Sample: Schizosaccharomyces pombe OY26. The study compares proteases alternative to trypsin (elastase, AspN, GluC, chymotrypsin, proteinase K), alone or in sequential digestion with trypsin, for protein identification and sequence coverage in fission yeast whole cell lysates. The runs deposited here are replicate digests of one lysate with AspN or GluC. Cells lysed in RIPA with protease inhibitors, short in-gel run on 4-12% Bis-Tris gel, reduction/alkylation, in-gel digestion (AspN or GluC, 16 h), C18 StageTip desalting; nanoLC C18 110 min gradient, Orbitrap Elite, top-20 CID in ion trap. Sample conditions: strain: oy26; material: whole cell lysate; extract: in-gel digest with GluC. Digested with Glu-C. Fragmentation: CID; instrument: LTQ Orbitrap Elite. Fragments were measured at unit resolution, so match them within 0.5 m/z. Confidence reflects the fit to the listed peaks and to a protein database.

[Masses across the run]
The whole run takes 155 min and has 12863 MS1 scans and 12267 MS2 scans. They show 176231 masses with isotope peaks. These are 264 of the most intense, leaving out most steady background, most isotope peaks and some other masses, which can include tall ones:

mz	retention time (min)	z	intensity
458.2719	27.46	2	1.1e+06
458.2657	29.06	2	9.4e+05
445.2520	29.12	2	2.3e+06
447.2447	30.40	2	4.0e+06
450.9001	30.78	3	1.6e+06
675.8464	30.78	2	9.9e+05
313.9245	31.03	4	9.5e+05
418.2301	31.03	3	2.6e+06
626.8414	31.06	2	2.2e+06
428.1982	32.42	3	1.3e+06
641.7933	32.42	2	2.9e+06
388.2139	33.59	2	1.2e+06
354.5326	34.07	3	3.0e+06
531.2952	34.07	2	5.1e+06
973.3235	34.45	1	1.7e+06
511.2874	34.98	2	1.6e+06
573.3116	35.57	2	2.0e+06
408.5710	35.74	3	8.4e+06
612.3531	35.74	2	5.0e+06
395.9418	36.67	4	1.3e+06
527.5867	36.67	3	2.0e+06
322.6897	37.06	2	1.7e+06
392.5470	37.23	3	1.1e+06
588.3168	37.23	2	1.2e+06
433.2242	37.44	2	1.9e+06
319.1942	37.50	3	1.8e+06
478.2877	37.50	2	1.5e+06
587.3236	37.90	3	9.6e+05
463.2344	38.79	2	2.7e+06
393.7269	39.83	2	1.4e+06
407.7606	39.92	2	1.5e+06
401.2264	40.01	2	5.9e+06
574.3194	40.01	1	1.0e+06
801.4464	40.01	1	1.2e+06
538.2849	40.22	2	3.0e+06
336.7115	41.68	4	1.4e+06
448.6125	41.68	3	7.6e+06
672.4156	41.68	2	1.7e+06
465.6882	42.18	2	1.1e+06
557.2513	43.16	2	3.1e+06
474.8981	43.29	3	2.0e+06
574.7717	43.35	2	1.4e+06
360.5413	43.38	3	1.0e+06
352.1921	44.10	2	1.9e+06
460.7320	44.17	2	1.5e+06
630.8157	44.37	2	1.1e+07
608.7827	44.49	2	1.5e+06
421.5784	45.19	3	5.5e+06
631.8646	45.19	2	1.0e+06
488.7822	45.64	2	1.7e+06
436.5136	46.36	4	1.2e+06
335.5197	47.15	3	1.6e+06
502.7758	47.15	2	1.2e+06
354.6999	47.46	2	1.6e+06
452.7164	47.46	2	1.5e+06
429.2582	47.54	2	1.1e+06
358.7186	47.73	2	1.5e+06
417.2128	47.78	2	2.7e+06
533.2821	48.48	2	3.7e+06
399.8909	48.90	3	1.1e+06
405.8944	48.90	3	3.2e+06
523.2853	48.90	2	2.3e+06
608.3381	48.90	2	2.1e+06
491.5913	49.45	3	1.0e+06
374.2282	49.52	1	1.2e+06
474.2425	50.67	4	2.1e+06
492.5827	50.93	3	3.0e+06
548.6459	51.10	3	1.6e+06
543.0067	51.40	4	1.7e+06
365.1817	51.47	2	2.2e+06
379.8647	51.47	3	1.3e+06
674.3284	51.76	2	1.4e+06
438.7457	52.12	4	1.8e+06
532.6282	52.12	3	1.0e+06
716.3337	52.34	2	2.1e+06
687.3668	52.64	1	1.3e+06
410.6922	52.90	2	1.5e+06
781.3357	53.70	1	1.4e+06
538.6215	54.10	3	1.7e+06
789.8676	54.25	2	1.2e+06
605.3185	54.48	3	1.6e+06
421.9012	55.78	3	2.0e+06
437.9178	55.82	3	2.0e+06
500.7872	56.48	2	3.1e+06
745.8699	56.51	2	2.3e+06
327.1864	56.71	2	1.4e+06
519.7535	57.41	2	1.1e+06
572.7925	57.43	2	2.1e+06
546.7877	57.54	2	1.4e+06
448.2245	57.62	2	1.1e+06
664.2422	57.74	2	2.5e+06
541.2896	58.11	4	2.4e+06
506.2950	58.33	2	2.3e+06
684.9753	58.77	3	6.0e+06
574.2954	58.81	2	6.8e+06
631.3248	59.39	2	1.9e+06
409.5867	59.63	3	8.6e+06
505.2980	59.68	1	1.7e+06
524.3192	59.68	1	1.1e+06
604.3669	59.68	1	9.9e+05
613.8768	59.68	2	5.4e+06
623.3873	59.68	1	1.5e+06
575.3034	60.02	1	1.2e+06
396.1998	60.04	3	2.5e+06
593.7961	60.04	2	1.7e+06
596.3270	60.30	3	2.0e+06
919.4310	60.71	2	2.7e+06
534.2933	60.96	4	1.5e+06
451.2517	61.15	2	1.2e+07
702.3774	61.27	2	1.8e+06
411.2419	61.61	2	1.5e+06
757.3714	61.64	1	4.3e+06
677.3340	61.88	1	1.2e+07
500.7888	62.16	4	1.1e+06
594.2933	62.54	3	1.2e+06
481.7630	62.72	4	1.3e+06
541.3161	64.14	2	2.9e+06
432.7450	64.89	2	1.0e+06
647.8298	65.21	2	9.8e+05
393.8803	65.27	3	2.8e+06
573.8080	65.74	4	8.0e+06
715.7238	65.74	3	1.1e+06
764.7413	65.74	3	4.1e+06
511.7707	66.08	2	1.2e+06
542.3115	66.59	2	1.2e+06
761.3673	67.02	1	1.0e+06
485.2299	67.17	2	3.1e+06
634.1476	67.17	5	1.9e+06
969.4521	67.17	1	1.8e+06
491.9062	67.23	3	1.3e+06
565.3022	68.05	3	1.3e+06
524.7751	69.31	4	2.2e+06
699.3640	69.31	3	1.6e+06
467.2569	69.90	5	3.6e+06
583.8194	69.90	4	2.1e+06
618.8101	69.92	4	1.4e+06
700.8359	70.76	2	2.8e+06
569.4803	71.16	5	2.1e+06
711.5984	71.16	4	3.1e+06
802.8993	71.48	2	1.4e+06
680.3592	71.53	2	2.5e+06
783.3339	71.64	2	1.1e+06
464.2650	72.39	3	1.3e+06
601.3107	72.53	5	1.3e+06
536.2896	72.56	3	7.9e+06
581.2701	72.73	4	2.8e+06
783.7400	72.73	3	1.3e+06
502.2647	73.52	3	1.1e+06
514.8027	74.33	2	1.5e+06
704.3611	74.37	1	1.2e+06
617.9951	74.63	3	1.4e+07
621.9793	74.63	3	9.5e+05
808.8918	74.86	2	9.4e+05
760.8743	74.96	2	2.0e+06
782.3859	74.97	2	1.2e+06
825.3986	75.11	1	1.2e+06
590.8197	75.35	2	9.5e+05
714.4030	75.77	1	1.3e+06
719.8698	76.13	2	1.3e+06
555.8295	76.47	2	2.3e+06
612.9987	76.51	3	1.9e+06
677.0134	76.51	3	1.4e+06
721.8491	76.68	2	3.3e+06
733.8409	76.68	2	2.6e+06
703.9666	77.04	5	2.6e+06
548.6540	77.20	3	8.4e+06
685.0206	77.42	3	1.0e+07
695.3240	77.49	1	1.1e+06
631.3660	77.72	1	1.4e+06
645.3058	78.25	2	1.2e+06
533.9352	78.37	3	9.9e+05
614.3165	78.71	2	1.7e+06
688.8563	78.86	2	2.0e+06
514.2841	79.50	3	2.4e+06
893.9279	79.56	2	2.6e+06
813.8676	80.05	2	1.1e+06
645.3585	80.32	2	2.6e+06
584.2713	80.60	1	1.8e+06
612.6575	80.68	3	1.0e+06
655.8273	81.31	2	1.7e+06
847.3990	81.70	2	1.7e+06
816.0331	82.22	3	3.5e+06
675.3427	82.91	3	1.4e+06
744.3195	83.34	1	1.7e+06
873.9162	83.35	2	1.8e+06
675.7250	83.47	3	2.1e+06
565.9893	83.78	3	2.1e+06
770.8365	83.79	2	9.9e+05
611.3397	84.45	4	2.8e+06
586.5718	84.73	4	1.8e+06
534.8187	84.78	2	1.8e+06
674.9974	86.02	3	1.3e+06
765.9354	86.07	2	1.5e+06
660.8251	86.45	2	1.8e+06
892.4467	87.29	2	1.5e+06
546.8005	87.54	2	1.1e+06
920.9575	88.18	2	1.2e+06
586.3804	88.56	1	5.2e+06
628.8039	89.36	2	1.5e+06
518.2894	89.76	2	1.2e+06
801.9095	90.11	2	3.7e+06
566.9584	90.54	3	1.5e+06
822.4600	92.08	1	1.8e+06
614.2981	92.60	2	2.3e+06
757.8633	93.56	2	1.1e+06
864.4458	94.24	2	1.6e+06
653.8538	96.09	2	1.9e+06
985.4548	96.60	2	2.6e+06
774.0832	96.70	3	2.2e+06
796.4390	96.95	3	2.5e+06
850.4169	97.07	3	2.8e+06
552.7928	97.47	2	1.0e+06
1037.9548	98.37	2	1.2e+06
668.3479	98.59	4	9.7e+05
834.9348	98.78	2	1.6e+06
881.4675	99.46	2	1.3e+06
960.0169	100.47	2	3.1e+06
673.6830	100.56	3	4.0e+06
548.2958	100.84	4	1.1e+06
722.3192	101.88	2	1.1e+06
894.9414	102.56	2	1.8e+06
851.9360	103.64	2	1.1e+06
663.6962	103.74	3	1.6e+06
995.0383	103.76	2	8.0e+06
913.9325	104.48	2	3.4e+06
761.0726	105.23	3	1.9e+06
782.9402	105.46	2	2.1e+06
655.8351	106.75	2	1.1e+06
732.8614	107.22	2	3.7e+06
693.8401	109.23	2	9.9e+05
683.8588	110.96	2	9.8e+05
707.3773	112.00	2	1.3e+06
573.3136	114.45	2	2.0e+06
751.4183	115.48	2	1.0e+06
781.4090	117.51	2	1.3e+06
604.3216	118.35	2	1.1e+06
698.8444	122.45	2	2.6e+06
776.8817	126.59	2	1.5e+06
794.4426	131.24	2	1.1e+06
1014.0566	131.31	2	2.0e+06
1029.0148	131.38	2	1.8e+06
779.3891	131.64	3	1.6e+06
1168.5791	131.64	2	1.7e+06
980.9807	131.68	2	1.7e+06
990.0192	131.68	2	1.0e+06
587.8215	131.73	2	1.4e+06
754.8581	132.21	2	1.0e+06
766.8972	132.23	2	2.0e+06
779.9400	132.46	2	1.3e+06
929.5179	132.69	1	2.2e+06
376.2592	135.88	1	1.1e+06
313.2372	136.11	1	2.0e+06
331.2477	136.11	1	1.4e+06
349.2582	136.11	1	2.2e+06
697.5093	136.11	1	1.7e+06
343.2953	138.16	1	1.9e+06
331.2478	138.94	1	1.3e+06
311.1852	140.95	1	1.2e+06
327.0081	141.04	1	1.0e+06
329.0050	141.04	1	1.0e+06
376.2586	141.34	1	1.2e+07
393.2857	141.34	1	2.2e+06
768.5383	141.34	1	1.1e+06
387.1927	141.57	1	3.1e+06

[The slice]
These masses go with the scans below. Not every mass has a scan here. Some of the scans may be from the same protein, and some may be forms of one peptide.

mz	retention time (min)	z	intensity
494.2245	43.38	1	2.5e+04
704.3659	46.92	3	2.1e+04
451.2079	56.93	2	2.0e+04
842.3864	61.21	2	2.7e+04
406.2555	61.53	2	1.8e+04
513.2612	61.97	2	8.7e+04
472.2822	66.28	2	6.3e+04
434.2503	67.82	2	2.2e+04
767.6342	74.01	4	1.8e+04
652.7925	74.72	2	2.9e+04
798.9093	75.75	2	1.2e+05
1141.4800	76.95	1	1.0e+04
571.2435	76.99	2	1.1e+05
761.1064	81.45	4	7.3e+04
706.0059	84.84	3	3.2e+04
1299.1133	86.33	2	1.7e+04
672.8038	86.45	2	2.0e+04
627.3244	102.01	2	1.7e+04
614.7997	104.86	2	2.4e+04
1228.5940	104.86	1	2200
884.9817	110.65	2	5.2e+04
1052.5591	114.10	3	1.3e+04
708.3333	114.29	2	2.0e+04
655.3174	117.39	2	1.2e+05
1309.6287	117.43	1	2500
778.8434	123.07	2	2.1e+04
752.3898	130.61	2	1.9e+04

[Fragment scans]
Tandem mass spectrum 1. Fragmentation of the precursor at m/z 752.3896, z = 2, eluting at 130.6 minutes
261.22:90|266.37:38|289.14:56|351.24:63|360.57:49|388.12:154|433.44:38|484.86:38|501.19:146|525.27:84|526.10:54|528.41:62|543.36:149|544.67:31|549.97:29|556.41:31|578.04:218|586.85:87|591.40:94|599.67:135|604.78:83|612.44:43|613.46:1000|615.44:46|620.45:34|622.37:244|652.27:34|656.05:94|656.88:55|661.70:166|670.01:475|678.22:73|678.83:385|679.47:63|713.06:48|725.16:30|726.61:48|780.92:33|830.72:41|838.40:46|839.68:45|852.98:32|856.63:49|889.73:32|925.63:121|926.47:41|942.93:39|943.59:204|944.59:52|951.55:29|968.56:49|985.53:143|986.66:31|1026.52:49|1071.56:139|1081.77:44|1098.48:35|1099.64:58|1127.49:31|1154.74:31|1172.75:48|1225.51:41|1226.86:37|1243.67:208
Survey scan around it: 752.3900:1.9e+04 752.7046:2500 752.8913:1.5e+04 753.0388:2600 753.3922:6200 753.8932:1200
Explained peaks: y2 = 261.22, y4 = 433.44, b2 = 289.14, b3 = 388.12, b4 = 501.19, b5 = 615.44, b8 = 943.59, b9 = 1071.56, b10 = 1172.75, b10^2 = 586.85, b11 = 1243.67, b11^2 = 622.37, b12^2 = 678.83, y5-H2O = 543.36, y9-H2O = 985.53, y10-NH3 = 1099.64, b8-H2O = 925.63, b10-H2O = 1154.74, b11-H2O = 1225.51, b11-H2O^2 = 613.46, b12-H2O^2 = 670.01, b8 13C = 944.59
Peptide candidates:
  [Acetyl]-MDVLNKSIQTALE, probability 99%
Protein: Uncharacterized protein C18B11.06 (SPAC18B11.06, Q09713)

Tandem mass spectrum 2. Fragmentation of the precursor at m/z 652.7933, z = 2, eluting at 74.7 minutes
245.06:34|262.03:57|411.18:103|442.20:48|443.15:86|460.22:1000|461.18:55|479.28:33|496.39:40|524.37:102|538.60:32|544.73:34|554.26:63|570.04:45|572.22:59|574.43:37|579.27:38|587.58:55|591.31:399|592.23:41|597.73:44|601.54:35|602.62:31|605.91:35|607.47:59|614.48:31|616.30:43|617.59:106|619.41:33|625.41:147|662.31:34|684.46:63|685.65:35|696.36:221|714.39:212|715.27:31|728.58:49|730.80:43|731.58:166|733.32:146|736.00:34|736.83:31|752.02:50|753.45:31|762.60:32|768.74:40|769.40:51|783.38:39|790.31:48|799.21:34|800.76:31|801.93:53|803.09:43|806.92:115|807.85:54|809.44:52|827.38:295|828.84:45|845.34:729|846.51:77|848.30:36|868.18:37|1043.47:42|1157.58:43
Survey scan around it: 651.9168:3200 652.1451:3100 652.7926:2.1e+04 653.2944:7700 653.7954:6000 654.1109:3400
Explained peaks: y2 = 262.03, y4 = 460.22, y5 = 591.31, y6 = 662.31, y7 = 733.32, b7 = 572.22, b9 = 714.39, b10 = 845.34, b12 = 1043.47, b13 = 1157.58, y2-NH3 = 245.06, y4-H2O = 442.20, y4-NH3 = 443.15, b7-H2O = 554.26, b8-H2O = 625.41, b9-H2O = 696.36, b10-H2O = 827.38, y4 13C = 461.18, y5 13C = 592.23, b10 13C = 846.51
Peptide candidates:
  SLGADGAAAMPTNE, probability 90%
Protein: Protein transport protein sec24 (sec24, Q9UUI5)

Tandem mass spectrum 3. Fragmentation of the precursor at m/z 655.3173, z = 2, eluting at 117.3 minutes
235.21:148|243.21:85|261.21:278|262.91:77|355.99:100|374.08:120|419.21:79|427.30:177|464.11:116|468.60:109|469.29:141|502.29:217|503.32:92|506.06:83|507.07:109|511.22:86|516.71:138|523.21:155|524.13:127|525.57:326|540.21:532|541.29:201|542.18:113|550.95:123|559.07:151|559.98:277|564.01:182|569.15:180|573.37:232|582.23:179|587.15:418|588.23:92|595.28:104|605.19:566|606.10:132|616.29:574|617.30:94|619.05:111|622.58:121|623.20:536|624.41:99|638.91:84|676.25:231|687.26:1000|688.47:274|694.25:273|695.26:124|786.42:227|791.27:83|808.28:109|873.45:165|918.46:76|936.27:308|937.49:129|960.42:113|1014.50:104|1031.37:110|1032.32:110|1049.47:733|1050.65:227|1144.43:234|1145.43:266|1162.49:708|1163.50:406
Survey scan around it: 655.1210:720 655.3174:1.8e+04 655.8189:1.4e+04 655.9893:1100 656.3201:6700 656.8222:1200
Explained peaks: y2 = 261.21, y3 = 374.08, y4 = 502.29, y5 = 616.29, y6 = 687.26, y7 = 786.42, y8 = 873.45, y9 = 960.42, b2 = 262.91, b5 = 524.13, b6 = 623.20, b7 = 694.25, b8 = 808.28, b9 = 936.27, b10 = 1049.47, b11 = 1162.49, b4-H2O = 419.21, b5-H2O = 506.06, b6-H2O = 605.19, b7-H2O = 676.25, b8-NH3 = 791.27, b9-H2O = 918.46, b10-H2O = 1031.37, b10-NH3 = 1032.32, b11-H2O = 1144.43, b11-NH3 = 1145.43, y4 13C = 503.32, b6-H2O 13C = 606.10, y5 13C = 617.30, b7 13C = 695.26, b10 13C = 1050.65, b11 13C = 1163.50
Peptide candidates:
  DFSSSVANQLLE, probability 99%
Protein: ATP synthase subunit delta, mitochondrial (atp16, Q9P6R6)

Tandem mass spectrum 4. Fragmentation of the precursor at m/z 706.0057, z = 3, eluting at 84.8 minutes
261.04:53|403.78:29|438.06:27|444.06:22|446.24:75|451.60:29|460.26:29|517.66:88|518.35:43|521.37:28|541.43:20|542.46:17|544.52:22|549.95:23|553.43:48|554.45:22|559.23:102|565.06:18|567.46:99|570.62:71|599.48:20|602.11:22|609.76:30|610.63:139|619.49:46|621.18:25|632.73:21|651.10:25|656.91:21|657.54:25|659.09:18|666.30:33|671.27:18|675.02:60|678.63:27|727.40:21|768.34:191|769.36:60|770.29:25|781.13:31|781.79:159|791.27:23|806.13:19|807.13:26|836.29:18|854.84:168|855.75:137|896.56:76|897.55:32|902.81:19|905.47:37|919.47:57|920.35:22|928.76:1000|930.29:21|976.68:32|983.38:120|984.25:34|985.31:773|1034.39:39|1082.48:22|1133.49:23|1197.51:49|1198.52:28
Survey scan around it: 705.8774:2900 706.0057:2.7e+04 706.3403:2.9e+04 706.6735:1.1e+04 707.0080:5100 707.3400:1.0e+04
Explained peaks: y2 = 261.04, y6 = 768.34, y8 = 983.38, y9 = 1082.48, y10 = 1197.51, y10^2 = 599.48, b8 = 1034.39, b8^2 = 517.66, b9 = 1133.49, b9^2 = 567.46, b10^2 = 610.63, b13^2 = 781.79, b14^2 = 854.84, b15^2 = 928.76, y16^2 or b16^2 = 985.31, y6 13C = 769.36, y8 13C = 984.25, y10 13C = 1198.52
Peptide candidates:
  FC[Carbamidomethyl]NRNNIDVSQGRFFLE, probability 99%
Protein: UBX domain-containing protein 3 (ubx3, Q9UT81)

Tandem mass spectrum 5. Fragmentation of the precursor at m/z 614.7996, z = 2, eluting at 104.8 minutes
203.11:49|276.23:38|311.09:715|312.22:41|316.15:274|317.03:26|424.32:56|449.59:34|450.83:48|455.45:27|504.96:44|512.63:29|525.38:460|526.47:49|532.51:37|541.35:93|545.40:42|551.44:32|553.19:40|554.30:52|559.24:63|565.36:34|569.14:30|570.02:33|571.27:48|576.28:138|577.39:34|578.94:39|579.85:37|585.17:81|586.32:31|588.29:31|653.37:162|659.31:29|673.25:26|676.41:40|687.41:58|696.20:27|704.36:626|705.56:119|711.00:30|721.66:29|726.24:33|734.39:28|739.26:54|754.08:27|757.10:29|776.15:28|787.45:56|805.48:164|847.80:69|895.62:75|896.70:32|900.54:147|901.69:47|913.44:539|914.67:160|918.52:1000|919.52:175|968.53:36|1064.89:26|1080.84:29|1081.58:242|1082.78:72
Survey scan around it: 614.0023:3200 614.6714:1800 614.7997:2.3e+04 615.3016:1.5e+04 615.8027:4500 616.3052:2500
Explained peaks: y2 = 311.09, y3 = 424.32, y4 = 525.38, y5 = 653.37, y7 = 913.44, b2 = 203.11, b3 = 316.15, b5 = 576.28, b6 = 704.36, b7 = 805.48, b8 = 918.52, b9 = 1081.58, b6-NH3 = 687.41, b7-H2O = 787.45, b8-H2O = 900.54, a6 = 676.41, y4 13C = 526.47, b5 13C = 577.39, b6 13C = 705.56, b8-H2O 13C = 901.69, b8 13C = 919.52, b9 13C = 1082.78
Peptide candidates:
  MALPYQTIYE, probability 99%
Protein: ATP synthase subunit delta, mitochondrial (atp16, Q9P6R6)

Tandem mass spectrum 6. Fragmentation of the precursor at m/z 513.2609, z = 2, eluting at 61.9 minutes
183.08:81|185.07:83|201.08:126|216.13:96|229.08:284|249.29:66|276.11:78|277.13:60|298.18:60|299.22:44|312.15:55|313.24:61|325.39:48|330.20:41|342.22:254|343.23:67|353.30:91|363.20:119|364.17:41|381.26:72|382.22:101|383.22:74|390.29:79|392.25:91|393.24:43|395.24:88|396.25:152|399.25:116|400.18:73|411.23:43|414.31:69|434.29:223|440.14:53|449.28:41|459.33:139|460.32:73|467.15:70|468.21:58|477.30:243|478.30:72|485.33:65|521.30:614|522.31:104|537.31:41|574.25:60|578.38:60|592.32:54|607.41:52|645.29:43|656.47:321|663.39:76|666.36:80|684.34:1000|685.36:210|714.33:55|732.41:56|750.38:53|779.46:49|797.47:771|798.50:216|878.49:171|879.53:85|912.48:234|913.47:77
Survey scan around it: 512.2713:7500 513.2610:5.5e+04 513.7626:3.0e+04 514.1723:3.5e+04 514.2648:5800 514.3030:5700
Explained peaks: y2 = 276.11, y3 = 363.20, y4 = 434.29, y5 = 521.30, y6 = 684.34, y7 = 797.47, y7^2 = 399.25, y8 = 912.48, b2 = 229.08, b3 = 342.22, b5 = 592.32, b6 = 663.39, b7 = 750.38, b8 = 878.49, y6-H2O = 666.36, y7-H2O = 779.46, b5-H2O = 574.25, b6-H2O = 645.29, b7-H2O = 732.41, a2 = 201.08, a4 = 477.30, y3 13C = 364.17, y5 13C = 522.31, y6 13C = 685.36, y7 13C = 798.50, b8 13C = 879.53, y8 13C = 913.47
Peptide candidates:
  IDIYSASKE, probability 99%
Protein: Uncharacterized protein C1711.08 (SPBC1711.08, Q9P782)

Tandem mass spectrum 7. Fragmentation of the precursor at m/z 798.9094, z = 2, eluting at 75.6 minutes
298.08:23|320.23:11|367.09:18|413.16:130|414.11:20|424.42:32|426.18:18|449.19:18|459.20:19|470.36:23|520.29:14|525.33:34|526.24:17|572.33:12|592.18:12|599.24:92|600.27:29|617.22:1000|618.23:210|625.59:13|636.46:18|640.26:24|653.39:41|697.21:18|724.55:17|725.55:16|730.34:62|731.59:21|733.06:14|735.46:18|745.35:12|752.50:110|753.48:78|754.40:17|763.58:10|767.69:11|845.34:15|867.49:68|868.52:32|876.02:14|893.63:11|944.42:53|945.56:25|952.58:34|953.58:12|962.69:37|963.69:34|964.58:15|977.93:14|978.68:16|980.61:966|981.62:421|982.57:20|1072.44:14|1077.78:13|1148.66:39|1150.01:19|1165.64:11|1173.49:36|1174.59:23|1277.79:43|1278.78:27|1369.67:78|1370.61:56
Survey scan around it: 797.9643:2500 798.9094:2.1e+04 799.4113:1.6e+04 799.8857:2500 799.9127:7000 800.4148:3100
Explained peaks: y4 = 449.19, y6 = 617.22, y7 = 730.34, y9 = 944.42, y11 = 1173.49, y13 = 1369.67, b4 = 424.42, b5 = 525.33, b6 = 653.39, b7 = 752.50, b8 = 867.49, b9 = 980.61, b11 = 1148.66, b12 = 1277.79, y6-H2O = 599.24, b9-H2O = 962.69, a9 = 952.58, y6-H2O 13C = 600.27, y6 13C = 618.23, b8 13C = 868.52, y9 13C = 945.56, b9 13C = 981.62, y11 13C = 1174.59, b12 13C = 1278.78, y13 13C = 1370.61
Peptide candidates:
  KVPVTQVDIPAEDGE, probability 99%
Protein: ATP synthase subunit delta, mitochondrial (atp16, Q9P6R6)

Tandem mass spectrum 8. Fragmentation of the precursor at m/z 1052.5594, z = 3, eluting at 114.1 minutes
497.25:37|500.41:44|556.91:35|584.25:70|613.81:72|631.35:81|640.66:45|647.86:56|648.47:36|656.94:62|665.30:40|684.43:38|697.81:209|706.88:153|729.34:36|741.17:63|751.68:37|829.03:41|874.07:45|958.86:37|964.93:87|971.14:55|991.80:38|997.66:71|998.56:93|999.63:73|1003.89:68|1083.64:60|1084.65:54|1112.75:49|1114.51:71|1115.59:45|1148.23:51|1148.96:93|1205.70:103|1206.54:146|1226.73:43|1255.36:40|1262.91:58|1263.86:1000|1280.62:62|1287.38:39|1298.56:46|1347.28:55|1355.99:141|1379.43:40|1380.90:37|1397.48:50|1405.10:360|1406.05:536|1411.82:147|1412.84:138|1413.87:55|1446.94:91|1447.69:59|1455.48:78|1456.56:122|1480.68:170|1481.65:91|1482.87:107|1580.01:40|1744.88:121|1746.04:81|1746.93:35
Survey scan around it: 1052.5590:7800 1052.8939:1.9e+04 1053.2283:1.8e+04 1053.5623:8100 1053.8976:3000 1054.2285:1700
Explained peaks: y6 = 631.35, y16 = 1744.88, b5 = 497.25, b6 = 584.25, b10^2 = 500.41, b11 = 1112.75, b11^2 = 556.91, b13^2 = 656.94, b14 = 1411.82, b14^2 = 706.88, b21^2 = 1083.64, b22^2 = 1148.23, b23^2 = 1205.70, b27^2 = 1405.10, b28^2 = 1455.48, y14-H2O = 1482.87, y27-H2O^2 = 1406.05, b14 13C = 1412.84, y16 13C = 1746.04
Peptide candidates:
  AVRAVSPGNFILSVPFPAKTLEDDPSVTVE, probability 90%
Protein: UBX domain-containing protein 3 (ubx3, Q9UT81)

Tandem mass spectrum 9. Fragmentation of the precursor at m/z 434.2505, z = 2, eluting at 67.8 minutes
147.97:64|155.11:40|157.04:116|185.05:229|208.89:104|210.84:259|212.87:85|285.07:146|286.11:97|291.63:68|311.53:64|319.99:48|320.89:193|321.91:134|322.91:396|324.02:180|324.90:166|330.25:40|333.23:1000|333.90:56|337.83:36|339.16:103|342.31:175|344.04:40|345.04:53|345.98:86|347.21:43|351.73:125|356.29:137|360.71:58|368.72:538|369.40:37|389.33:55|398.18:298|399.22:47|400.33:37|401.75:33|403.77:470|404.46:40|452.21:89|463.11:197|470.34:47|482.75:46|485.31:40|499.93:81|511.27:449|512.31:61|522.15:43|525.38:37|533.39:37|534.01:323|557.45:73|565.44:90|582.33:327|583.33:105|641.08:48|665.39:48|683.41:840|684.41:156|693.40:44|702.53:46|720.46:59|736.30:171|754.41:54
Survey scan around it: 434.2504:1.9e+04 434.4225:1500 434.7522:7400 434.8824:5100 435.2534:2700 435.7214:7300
Explained peaks: y1 = 147.97, y2 = 285.07, y3 = 398.18, y4 = 511.27, y5 = 582.33, y5^2 = 291.63, y6 = 683.41, y6^2 = 342.31, y7 = 754.41, b2 = 185.05, b3 = 286.11, b5 = 470.34, b7 = 720.46, y6-H2O = 665.39, b4-H2O = 339.16, b5-H2O = 452.21, b6-H2O = 565.44, a2 = 157.04, y3 13C = 399.22, y4 13C = 512.31, y6 13C = 684.41
Peptide candidates:
  LATALLHE, probability 99%
Protein: UBX domain-containing protein 3 (ubx3, Q9UT81)

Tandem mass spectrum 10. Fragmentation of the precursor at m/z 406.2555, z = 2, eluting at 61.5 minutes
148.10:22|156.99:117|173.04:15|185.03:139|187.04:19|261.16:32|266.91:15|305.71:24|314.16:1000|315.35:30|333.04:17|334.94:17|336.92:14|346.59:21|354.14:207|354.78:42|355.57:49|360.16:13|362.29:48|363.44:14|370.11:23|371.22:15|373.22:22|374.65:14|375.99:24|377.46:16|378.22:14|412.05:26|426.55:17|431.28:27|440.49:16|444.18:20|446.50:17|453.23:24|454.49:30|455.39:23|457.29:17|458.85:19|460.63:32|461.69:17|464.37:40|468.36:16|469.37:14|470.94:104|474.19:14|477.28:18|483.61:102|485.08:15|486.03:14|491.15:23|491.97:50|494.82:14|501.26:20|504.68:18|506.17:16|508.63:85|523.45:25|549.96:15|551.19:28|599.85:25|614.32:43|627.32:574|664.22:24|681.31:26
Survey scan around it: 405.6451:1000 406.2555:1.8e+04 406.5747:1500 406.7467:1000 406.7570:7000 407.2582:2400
Explained peaks: none made
Peptide candidates: unknown

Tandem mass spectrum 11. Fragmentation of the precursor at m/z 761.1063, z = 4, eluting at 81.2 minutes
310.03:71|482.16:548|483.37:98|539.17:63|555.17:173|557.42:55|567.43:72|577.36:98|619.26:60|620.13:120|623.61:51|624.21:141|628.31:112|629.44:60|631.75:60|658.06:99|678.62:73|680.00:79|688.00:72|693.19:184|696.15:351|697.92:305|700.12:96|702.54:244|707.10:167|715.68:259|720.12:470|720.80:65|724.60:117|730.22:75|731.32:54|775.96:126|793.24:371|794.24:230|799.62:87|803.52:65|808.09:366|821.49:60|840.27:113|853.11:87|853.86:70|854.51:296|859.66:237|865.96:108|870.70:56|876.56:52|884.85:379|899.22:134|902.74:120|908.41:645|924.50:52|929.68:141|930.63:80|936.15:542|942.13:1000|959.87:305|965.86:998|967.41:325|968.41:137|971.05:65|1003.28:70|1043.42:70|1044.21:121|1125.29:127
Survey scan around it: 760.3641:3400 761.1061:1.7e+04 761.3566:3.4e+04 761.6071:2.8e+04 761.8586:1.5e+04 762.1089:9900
Explained peaks: none made
Peptide candidates: no peptide assigned

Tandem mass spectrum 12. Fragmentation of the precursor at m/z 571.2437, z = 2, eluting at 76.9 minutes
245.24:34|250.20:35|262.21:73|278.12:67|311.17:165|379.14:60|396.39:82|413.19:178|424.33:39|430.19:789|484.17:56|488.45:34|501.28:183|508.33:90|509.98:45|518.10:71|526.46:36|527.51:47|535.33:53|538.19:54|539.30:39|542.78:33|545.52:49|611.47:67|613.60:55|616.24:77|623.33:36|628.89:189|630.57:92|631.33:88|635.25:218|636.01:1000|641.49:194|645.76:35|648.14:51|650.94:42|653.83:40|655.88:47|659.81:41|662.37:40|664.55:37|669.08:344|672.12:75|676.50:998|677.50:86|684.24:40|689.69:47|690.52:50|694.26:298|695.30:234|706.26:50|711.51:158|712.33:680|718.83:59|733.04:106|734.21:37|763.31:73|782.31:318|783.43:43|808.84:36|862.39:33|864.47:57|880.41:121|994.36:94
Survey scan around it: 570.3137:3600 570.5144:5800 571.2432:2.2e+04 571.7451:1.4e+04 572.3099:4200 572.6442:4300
Explained peaks: y2 = 262.21, y4 = 430.19, y5 = 501.28, y6 = 616.24, y7 = 763.31, y8 = 864.47, b2 = 278.12, b3 = 379.14, b6 = 712.33, b8 = 880.41, b9 = 994.36, y4-NH3 = 413.19, b4-H2O = 508.33, b5-H2O = 623.33, b6-H2O = 694.26, b8-H2O = 862.39, a2 = 250.20
Peptide candidates:
  NYTFDAPANE, probability 99%
Protein: Uncharacterized protein C1711.08 (SPBC1711.08, Q9P782)

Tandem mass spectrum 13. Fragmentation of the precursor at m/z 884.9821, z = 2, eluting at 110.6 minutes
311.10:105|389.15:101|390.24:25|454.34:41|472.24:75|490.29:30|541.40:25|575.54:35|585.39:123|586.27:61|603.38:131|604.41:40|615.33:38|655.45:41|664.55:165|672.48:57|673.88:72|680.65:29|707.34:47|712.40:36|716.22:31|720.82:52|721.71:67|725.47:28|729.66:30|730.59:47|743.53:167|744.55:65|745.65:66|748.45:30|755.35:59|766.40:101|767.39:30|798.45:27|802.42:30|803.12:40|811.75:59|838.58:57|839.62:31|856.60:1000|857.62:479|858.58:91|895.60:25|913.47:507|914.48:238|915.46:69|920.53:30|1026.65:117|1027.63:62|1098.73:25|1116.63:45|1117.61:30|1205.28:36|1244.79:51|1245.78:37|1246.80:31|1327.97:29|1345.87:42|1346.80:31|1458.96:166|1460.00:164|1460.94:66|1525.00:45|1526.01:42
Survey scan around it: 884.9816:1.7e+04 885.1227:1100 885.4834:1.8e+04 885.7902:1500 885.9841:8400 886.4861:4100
Against scan 5, this peptide measures about 540.36 Da heavier. Recurring here: scan 5's y2 and y7. Shifted by that mass: that scan's b2 to 743.53 (b7 here), b3 to 856.60 (b8 here), b5 to 1116.63 (b10 here), b6 to 1244.79 (b11 here), b7 to 1345.87 (b12 here).
Explained peaks: y2 = 311.10, y7 = 913.47, y8 = 1026.65, b4 = 454.34, b5 = 541.40, b6 = 672.48, b7 = 743.53, b8 = 856.60, b10 = 1116.63, b11 = 1244.79, b12 = 1345.87, b13 = 1458.96, y6-H2O = 798.45, b6-NH3 = 655.45, b7-H2O = 725.47, b8-H2O = 838.58, b10-H2O = 1098.73, b12-H2O^2 = 664.55, b7 13C = 744.55, b8 13C = 857.62, y7 13C = 914.48, y8 13C = 1027.63, b10 13C = 1117.61, b11 13C = 1245.78, b12 13C = 1346.80, b13 13C = 1460.00
Peptide candidates:
  KLVLSMALPYQTIYE, probability 99%
Protein: ATP synthase subunit delta, mitochondrial (atp16, Q9P6R6)

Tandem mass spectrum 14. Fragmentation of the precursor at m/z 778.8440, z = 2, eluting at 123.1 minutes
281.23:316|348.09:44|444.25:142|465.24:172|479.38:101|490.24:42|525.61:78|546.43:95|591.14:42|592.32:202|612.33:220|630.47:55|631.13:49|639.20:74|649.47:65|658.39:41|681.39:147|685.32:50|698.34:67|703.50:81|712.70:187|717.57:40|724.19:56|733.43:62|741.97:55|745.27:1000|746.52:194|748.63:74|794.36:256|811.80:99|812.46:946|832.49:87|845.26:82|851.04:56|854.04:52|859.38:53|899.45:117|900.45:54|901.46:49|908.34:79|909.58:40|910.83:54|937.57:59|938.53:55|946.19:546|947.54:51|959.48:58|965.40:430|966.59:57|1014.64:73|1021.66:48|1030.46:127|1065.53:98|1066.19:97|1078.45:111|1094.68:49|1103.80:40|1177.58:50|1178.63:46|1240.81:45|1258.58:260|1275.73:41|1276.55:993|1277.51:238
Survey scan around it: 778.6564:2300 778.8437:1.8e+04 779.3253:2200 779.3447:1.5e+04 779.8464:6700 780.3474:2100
Explained peaks: y2 = 281.23, y5 = 658.39, y6 = 745.27, y7 = 908.34, y8 = 965.40, y9 = 1078.45, b4 = 479.38, b5 = 592.32, b6 = 649.47, b7 = 812.46, b8 = 899.45, b10 = 1177.58, b11 = 1276.55, y8-H2O = 947.54, b7-H2O = 794.36, b11-H2O = 1258.58, b8 13C = 900.45, y8 13C = 966.59, b10 13C = 1178.63, b11 13C = 1277.51
Peptide candidates:
  LSYDLGYSDYVFD, probability 99%
Protein: Uncharacterized protein C1711.08 (SPBC1711.08, Q9P782)

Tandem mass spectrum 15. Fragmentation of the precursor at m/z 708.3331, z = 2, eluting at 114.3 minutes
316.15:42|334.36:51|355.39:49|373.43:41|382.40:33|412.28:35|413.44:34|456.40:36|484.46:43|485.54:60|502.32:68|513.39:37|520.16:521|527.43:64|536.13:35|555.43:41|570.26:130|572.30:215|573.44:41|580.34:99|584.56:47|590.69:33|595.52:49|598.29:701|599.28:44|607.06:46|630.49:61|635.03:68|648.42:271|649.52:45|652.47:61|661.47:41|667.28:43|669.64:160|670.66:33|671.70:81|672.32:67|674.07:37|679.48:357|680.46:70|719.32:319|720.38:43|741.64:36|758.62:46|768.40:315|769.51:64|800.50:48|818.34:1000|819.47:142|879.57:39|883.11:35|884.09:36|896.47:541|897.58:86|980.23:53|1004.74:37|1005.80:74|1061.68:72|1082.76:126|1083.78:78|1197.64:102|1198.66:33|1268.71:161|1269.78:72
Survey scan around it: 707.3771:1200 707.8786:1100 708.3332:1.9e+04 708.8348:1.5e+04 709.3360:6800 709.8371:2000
Explained peaks: y4 = 520.16, y5 = 648.42, y6 = 719.32, y7 = 818.34, b4 = 355.39, b5 = 412.28, b6 = 598.29, b8 = 768.40, b9 = 896.47, b10 = 1082.76, b11 = 1197.64, b12 = 1268.71, y3-H2O = 316.15, y7-H2O = 800.50, b6-H2O = 580.34, b7-H2O = 679.48, b9-NH3 = 879.57, a6 = 570.26, b6 13C = 599.28, y5 13C = 649.52, b7-H2O 13C = 680.46, y6 13C = 720.38, b8 13C = 769.51, y7 13C = 819.47, b9 13C = 897.58, b10 13C = 1083.78, b11 13C = 1198.66, b12 13C = 1269.78
Peptide candidates:
  GLPSGWVAQWDAE, probability 99%
Protein: WW domain-containing protein C660.06 (SPBC660.06, O94426)

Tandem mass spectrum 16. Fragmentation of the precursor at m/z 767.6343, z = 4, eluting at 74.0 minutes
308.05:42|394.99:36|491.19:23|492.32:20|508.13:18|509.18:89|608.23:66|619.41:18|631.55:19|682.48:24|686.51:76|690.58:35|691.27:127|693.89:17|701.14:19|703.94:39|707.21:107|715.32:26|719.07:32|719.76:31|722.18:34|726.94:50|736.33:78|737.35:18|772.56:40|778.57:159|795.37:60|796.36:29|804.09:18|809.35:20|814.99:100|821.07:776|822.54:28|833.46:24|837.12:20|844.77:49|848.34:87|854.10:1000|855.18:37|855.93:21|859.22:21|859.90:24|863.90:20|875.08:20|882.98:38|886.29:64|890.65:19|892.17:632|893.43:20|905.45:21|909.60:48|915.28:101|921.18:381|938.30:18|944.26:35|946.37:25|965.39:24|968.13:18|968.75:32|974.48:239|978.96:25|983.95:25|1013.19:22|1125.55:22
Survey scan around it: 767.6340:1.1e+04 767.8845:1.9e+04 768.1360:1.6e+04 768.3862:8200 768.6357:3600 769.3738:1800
Explained peaks: y2 = 308.05, y4 = 509.18, y5 = 608.23, y6 = 736.33, b6 = 795.37, b22^3 = 821.07, b23^3 = 854.10, b24^3 = 892.17, b25^3 = 921.18, b26^3 = 974.48, y4-H2O = 491.19, y6 13C = 737.35, b6 13C = 796.36
Peptide candidates:
  YFNKELPKIQASEGPTSARITQVNSC[Carbamidomethyl]E, probability 98%
Protein: Uncharacterized protein C1711.08 (SPBC1711.08, Q9P782)

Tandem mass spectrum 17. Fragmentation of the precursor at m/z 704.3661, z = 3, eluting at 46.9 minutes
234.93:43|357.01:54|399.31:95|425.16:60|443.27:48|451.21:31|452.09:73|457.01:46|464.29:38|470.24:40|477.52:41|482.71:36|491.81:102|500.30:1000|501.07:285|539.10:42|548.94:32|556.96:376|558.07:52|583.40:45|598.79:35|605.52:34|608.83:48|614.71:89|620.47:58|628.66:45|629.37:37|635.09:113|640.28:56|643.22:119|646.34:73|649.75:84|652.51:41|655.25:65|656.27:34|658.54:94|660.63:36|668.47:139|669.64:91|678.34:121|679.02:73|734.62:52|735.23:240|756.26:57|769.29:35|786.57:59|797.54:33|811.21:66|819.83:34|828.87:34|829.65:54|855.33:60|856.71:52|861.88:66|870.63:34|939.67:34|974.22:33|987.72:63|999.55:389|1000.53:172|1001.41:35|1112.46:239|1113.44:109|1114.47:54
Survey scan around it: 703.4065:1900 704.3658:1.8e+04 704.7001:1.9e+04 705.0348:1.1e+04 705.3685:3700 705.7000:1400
Explained peaks: none made
Peptide candidates: no reliable match

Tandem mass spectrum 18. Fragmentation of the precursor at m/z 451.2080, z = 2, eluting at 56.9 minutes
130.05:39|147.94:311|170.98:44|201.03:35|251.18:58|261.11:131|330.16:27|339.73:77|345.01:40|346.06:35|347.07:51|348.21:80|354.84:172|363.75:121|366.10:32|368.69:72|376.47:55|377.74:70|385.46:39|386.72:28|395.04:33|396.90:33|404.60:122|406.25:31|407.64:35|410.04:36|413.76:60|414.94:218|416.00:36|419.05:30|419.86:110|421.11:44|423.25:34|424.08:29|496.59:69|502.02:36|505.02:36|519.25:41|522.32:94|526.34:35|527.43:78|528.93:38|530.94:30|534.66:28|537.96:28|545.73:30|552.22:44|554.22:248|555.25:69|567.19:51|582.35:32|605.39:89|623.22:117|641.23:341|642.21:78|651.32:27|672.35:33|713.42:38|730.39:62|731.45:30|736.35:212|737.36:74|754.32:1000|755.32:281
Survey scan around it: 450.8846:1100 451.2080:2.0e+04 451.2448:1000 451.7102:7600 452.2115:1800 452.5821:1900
Explained peaks: y1 = 147.94, y2 = 261.11, y6 = 651.32, b2 = 251.18, b3 = 366.10, b4 = 423.25, b5 = 554.22, b6 = 641.23, b7 = 754.32, y1-H2O = 130.05, y3-H2O = 330.16, b6-H2O = 623.22, b7-H2O = 736.35, b5 13C = 555.25, b6 13C = 642.21, b7-H2O 13C = 737.36, b7 13C = 755.32
Peptide candidates:
  IHDGMSLE, probability 98%
Protein: Ubiquitin-like modifier hub1 (hub1, O94650)

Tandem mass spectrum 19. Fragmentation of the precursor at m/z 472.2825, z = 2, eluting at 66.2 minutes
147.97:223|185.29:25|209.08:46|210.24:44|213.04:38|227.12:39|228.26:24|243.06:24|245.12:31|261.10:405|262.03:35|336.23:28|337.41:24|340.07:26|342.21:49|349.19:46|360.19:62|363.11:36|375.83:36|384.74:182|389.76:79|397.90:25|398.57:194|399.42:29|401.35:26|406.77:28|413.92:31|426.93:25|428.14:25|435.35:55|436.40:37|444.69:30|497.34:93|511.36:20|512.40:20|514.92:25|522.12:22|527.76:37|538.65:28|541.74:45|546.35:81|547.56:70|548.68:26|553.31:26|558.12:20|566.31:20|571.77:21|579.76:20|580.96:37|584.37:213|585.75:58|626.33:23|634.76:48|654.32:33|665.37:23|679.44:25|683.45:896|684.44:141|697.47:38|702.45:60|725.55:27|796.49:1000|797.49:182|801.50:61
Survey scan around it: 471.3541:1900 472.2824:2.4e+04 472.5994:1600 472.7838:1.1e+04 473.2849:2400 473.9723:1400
Explained peaks: y1 = 147.97, y2 = 261.10, y3 = 360.19, y5 = 546.35, y6 = 702.45, y7 = 801.50, b5 = 497.34, b6 = 584.37, b7 = 683.45, b8 = 796.49, b6-H2O = 566.31, b7-H2O = 665.37, b8 13C = 797.49
Peptide candidates:
  AAVRVSVLE, probability 99%
Protein: ATP synthase subunit delta, mitochondrial (atp16, Q9P6R6)

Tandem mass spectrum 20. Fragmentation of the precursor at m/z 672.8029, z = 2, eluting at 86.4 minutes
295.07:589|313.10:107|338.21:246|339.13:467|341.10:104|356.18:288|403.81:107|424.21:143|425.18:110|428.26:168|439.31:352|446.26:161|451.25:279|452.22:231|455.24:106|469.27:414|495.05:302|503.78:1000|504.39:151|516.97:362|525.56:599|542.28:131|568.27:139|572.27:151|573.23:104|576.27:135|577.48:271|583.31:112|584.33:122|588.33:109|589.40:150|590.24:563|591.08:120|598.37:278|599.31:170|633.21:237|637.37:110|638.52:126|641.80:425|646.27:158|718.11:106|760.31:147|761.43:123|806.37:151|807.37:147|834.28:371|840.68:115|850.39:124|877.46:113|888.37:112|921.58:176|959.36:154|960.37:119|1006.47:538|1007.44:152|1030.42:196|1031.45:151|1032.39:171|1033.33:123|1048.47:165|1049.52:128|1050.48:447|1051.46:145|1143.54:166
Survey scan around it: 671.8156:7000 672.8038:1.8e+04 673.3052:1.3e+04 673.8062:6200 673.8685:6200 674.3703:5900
Explained peaks: none made
Peptide candidates: none found

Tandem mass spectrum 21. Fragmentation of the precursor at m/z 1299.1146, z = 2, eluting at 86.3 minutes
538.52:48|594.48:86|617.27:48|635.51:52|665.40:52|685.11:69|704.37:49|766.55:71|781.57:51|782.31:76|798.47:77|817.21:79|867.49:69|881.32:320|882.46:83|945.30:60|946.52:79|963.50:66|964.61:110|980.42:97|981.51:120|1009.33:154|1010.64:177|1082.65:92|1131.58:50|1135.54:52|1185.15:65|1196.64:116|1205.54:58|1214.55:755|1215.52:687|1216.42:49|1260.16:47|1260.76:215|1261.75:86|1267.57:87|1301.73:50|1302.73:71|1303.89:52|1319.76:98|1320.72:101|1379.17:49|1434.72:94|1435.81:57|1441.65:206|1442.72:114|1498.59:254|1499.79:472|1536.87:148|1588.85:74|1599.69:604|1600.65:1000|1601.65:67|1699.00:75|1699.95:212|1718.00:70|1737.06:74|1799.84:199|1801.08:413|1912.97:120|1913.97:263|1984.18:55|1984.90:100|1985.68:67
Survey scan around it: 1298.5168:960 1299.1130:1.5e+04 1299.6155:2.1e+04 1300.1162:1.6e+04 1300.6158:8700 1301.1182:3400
Explained peaks: none made
Peptide candidates: unassigned

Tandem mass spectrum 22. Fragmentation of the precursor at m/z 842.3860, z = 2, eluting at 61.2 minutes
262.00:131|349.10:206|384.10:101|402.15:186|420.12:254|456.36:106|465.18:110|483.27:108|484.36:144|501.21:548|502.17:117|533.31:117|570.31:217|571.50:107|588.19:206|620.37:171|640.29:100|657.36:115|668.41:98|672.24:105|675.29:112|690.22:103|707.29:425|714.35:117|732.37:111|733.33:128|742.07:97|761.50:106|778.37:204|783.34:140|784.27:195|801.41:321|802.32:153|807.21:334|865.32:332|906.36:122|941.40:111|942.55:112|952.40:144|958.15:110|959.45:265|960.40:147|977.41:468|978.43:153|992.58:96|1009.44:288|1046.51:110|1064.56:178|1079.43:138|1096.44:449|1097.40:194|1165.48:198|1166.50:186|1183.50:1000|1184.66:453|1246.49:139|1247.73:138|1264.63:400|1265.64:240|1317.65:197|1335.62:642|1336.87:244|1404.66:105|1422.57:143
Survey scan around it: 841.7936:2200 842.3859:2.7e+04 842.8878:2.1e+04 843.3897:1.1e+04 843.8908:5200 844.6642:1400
Explained peaks: y2 = 262.00, y3 = 349.10, y4 = 420.12, y5 = 533.31, y6 = 620.37, y7 = 707.29, y8 = 778.37, y9 = 865.32, y10 = 952.40, y11 = 1009.44, y12 = 1096.44, y13 = 1183.50, b4 = 402.15, b5 = 501.21, b6 = 588.19, b7 = 675.29, b8 = 732.37, b10 = 906.36, b11 = 977.41, b12 = 1064.56, b14 = 1264.63, b15 = 1335.62, b16 = 1422.57, y7-NH3 = 690.22, y12-NH3 = 1079.43, y13-H2O = 1165.48, b4-H2O = 384.10, b5-H2O = 483.27, b6-H2O = 570.31, b7-H2O = 657.36, b8-H2O = 714.35, b9-H2O = 801.41, b11-H2O = 959.45, b12-H2O = 1046.51, b14-H2O = 1246.49, b15-H2O = 1317.65, b16-H2O = 1404.66, b5 13C = 502.17, b6-H2O 13C = 571.50, b11 13C = 978.43, y12 13C = 1097.40, y13 13C = 1184.66, b14 13C = 1265.64
Peptide candidates:
  VTSNVSSGSSASSLASNE, probability 99%
Protein: CUE domain-containing protein 4, mitochondrial (SPCC4G3.13c, P87238)

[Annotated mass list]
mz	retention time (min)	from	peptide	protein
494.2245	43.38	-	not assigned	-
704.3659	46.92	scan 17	not assigned	-
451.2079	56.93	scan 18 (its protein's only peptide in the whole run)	IHDGMSLE	hub1 (rests on one peptide)
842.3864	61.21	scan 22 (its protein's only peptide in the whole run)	VTSNVSSGSSASSLASNE	SPCC4G3.13c (rests on one peptide)
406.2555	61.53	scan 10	not assigned	-
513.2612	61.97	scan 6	IDIYSASKE	SPBC1711.08
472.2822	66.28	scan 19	AAVRVSVLE	atp16
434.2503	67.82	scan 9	LATALLHE	ubx3
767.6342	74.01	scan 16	YFNKELPKIQASEGPTSARITQVNSC[Carbamidomethyl]E	SPBC1711.08
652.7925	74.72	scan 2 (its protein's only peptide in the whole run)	SLGADGAAAMPTNE	sec24 (rests on one peptide)
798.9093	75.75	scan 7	KVPVTQVDIPAEDGE	atp16
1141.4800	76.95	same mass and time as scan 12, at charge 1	NYTFDAPANE	SPBC1711.08
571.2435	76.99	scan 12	NYTFDAPANE	SPBC1711.08
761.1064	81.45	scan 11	not assigned	-
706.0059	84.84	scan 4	FC[Carbamidomethyl]NRNNIDVSQGRFFLE	ubx3
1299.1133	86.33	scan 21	not assigned	-
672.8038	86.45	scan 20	not assigned	-
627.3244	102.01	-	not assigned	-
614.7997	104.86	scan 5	MALPYQTIYE	atp16
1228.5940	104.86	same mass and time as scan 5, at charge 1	MALPYQTIYE	atp16
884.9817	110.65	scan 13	KLVLSMALPYQTIYE	atp16
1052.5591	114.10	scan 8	AVRAVSPGNFILSVPFPAKTLEDDPSVTVE	ubx3
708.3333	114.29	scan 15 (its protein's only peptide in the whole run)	GLPSGWVAQWDAE	SPBC660.06 (rests on one peptide)
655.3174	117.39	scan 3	DFSSSVANQLLE	atp16
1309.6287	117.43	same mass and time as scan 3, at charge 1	DFSSSVANQLLE	atp16
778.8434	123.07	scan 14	LSYDLGYSDYVFD	SPBC1711.08
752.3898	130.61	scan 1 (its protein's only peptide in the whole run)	[Acetyl]-MDVLNKSIQTALE	SPAC18B11.06 (rests on one peptide)

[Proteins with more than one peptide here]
- Scans 3, 5, 7, 13 and 19: 5 peptides of ATP synthase subunit delta, mitochondrial (atp16, Q9P6R6). These scans cover residues 37-66, 124-135 and 152-160 of its 167 residues.
- Scans 4, 8 and 9: 3 peptides of UBX domain-containing protein 3 (ubx3, Q9UT81). These scans cover residues 10-26, 34-41 and 367-396 of its 410 residues.
- Scans 6, 12, 14 and 16: 4 peptides of Uncharacterized protein C1711.08 (SPBC1711.08, Q9P782). These scans cover residues 25-51, 94-115 and 211-220 of its 336 residues.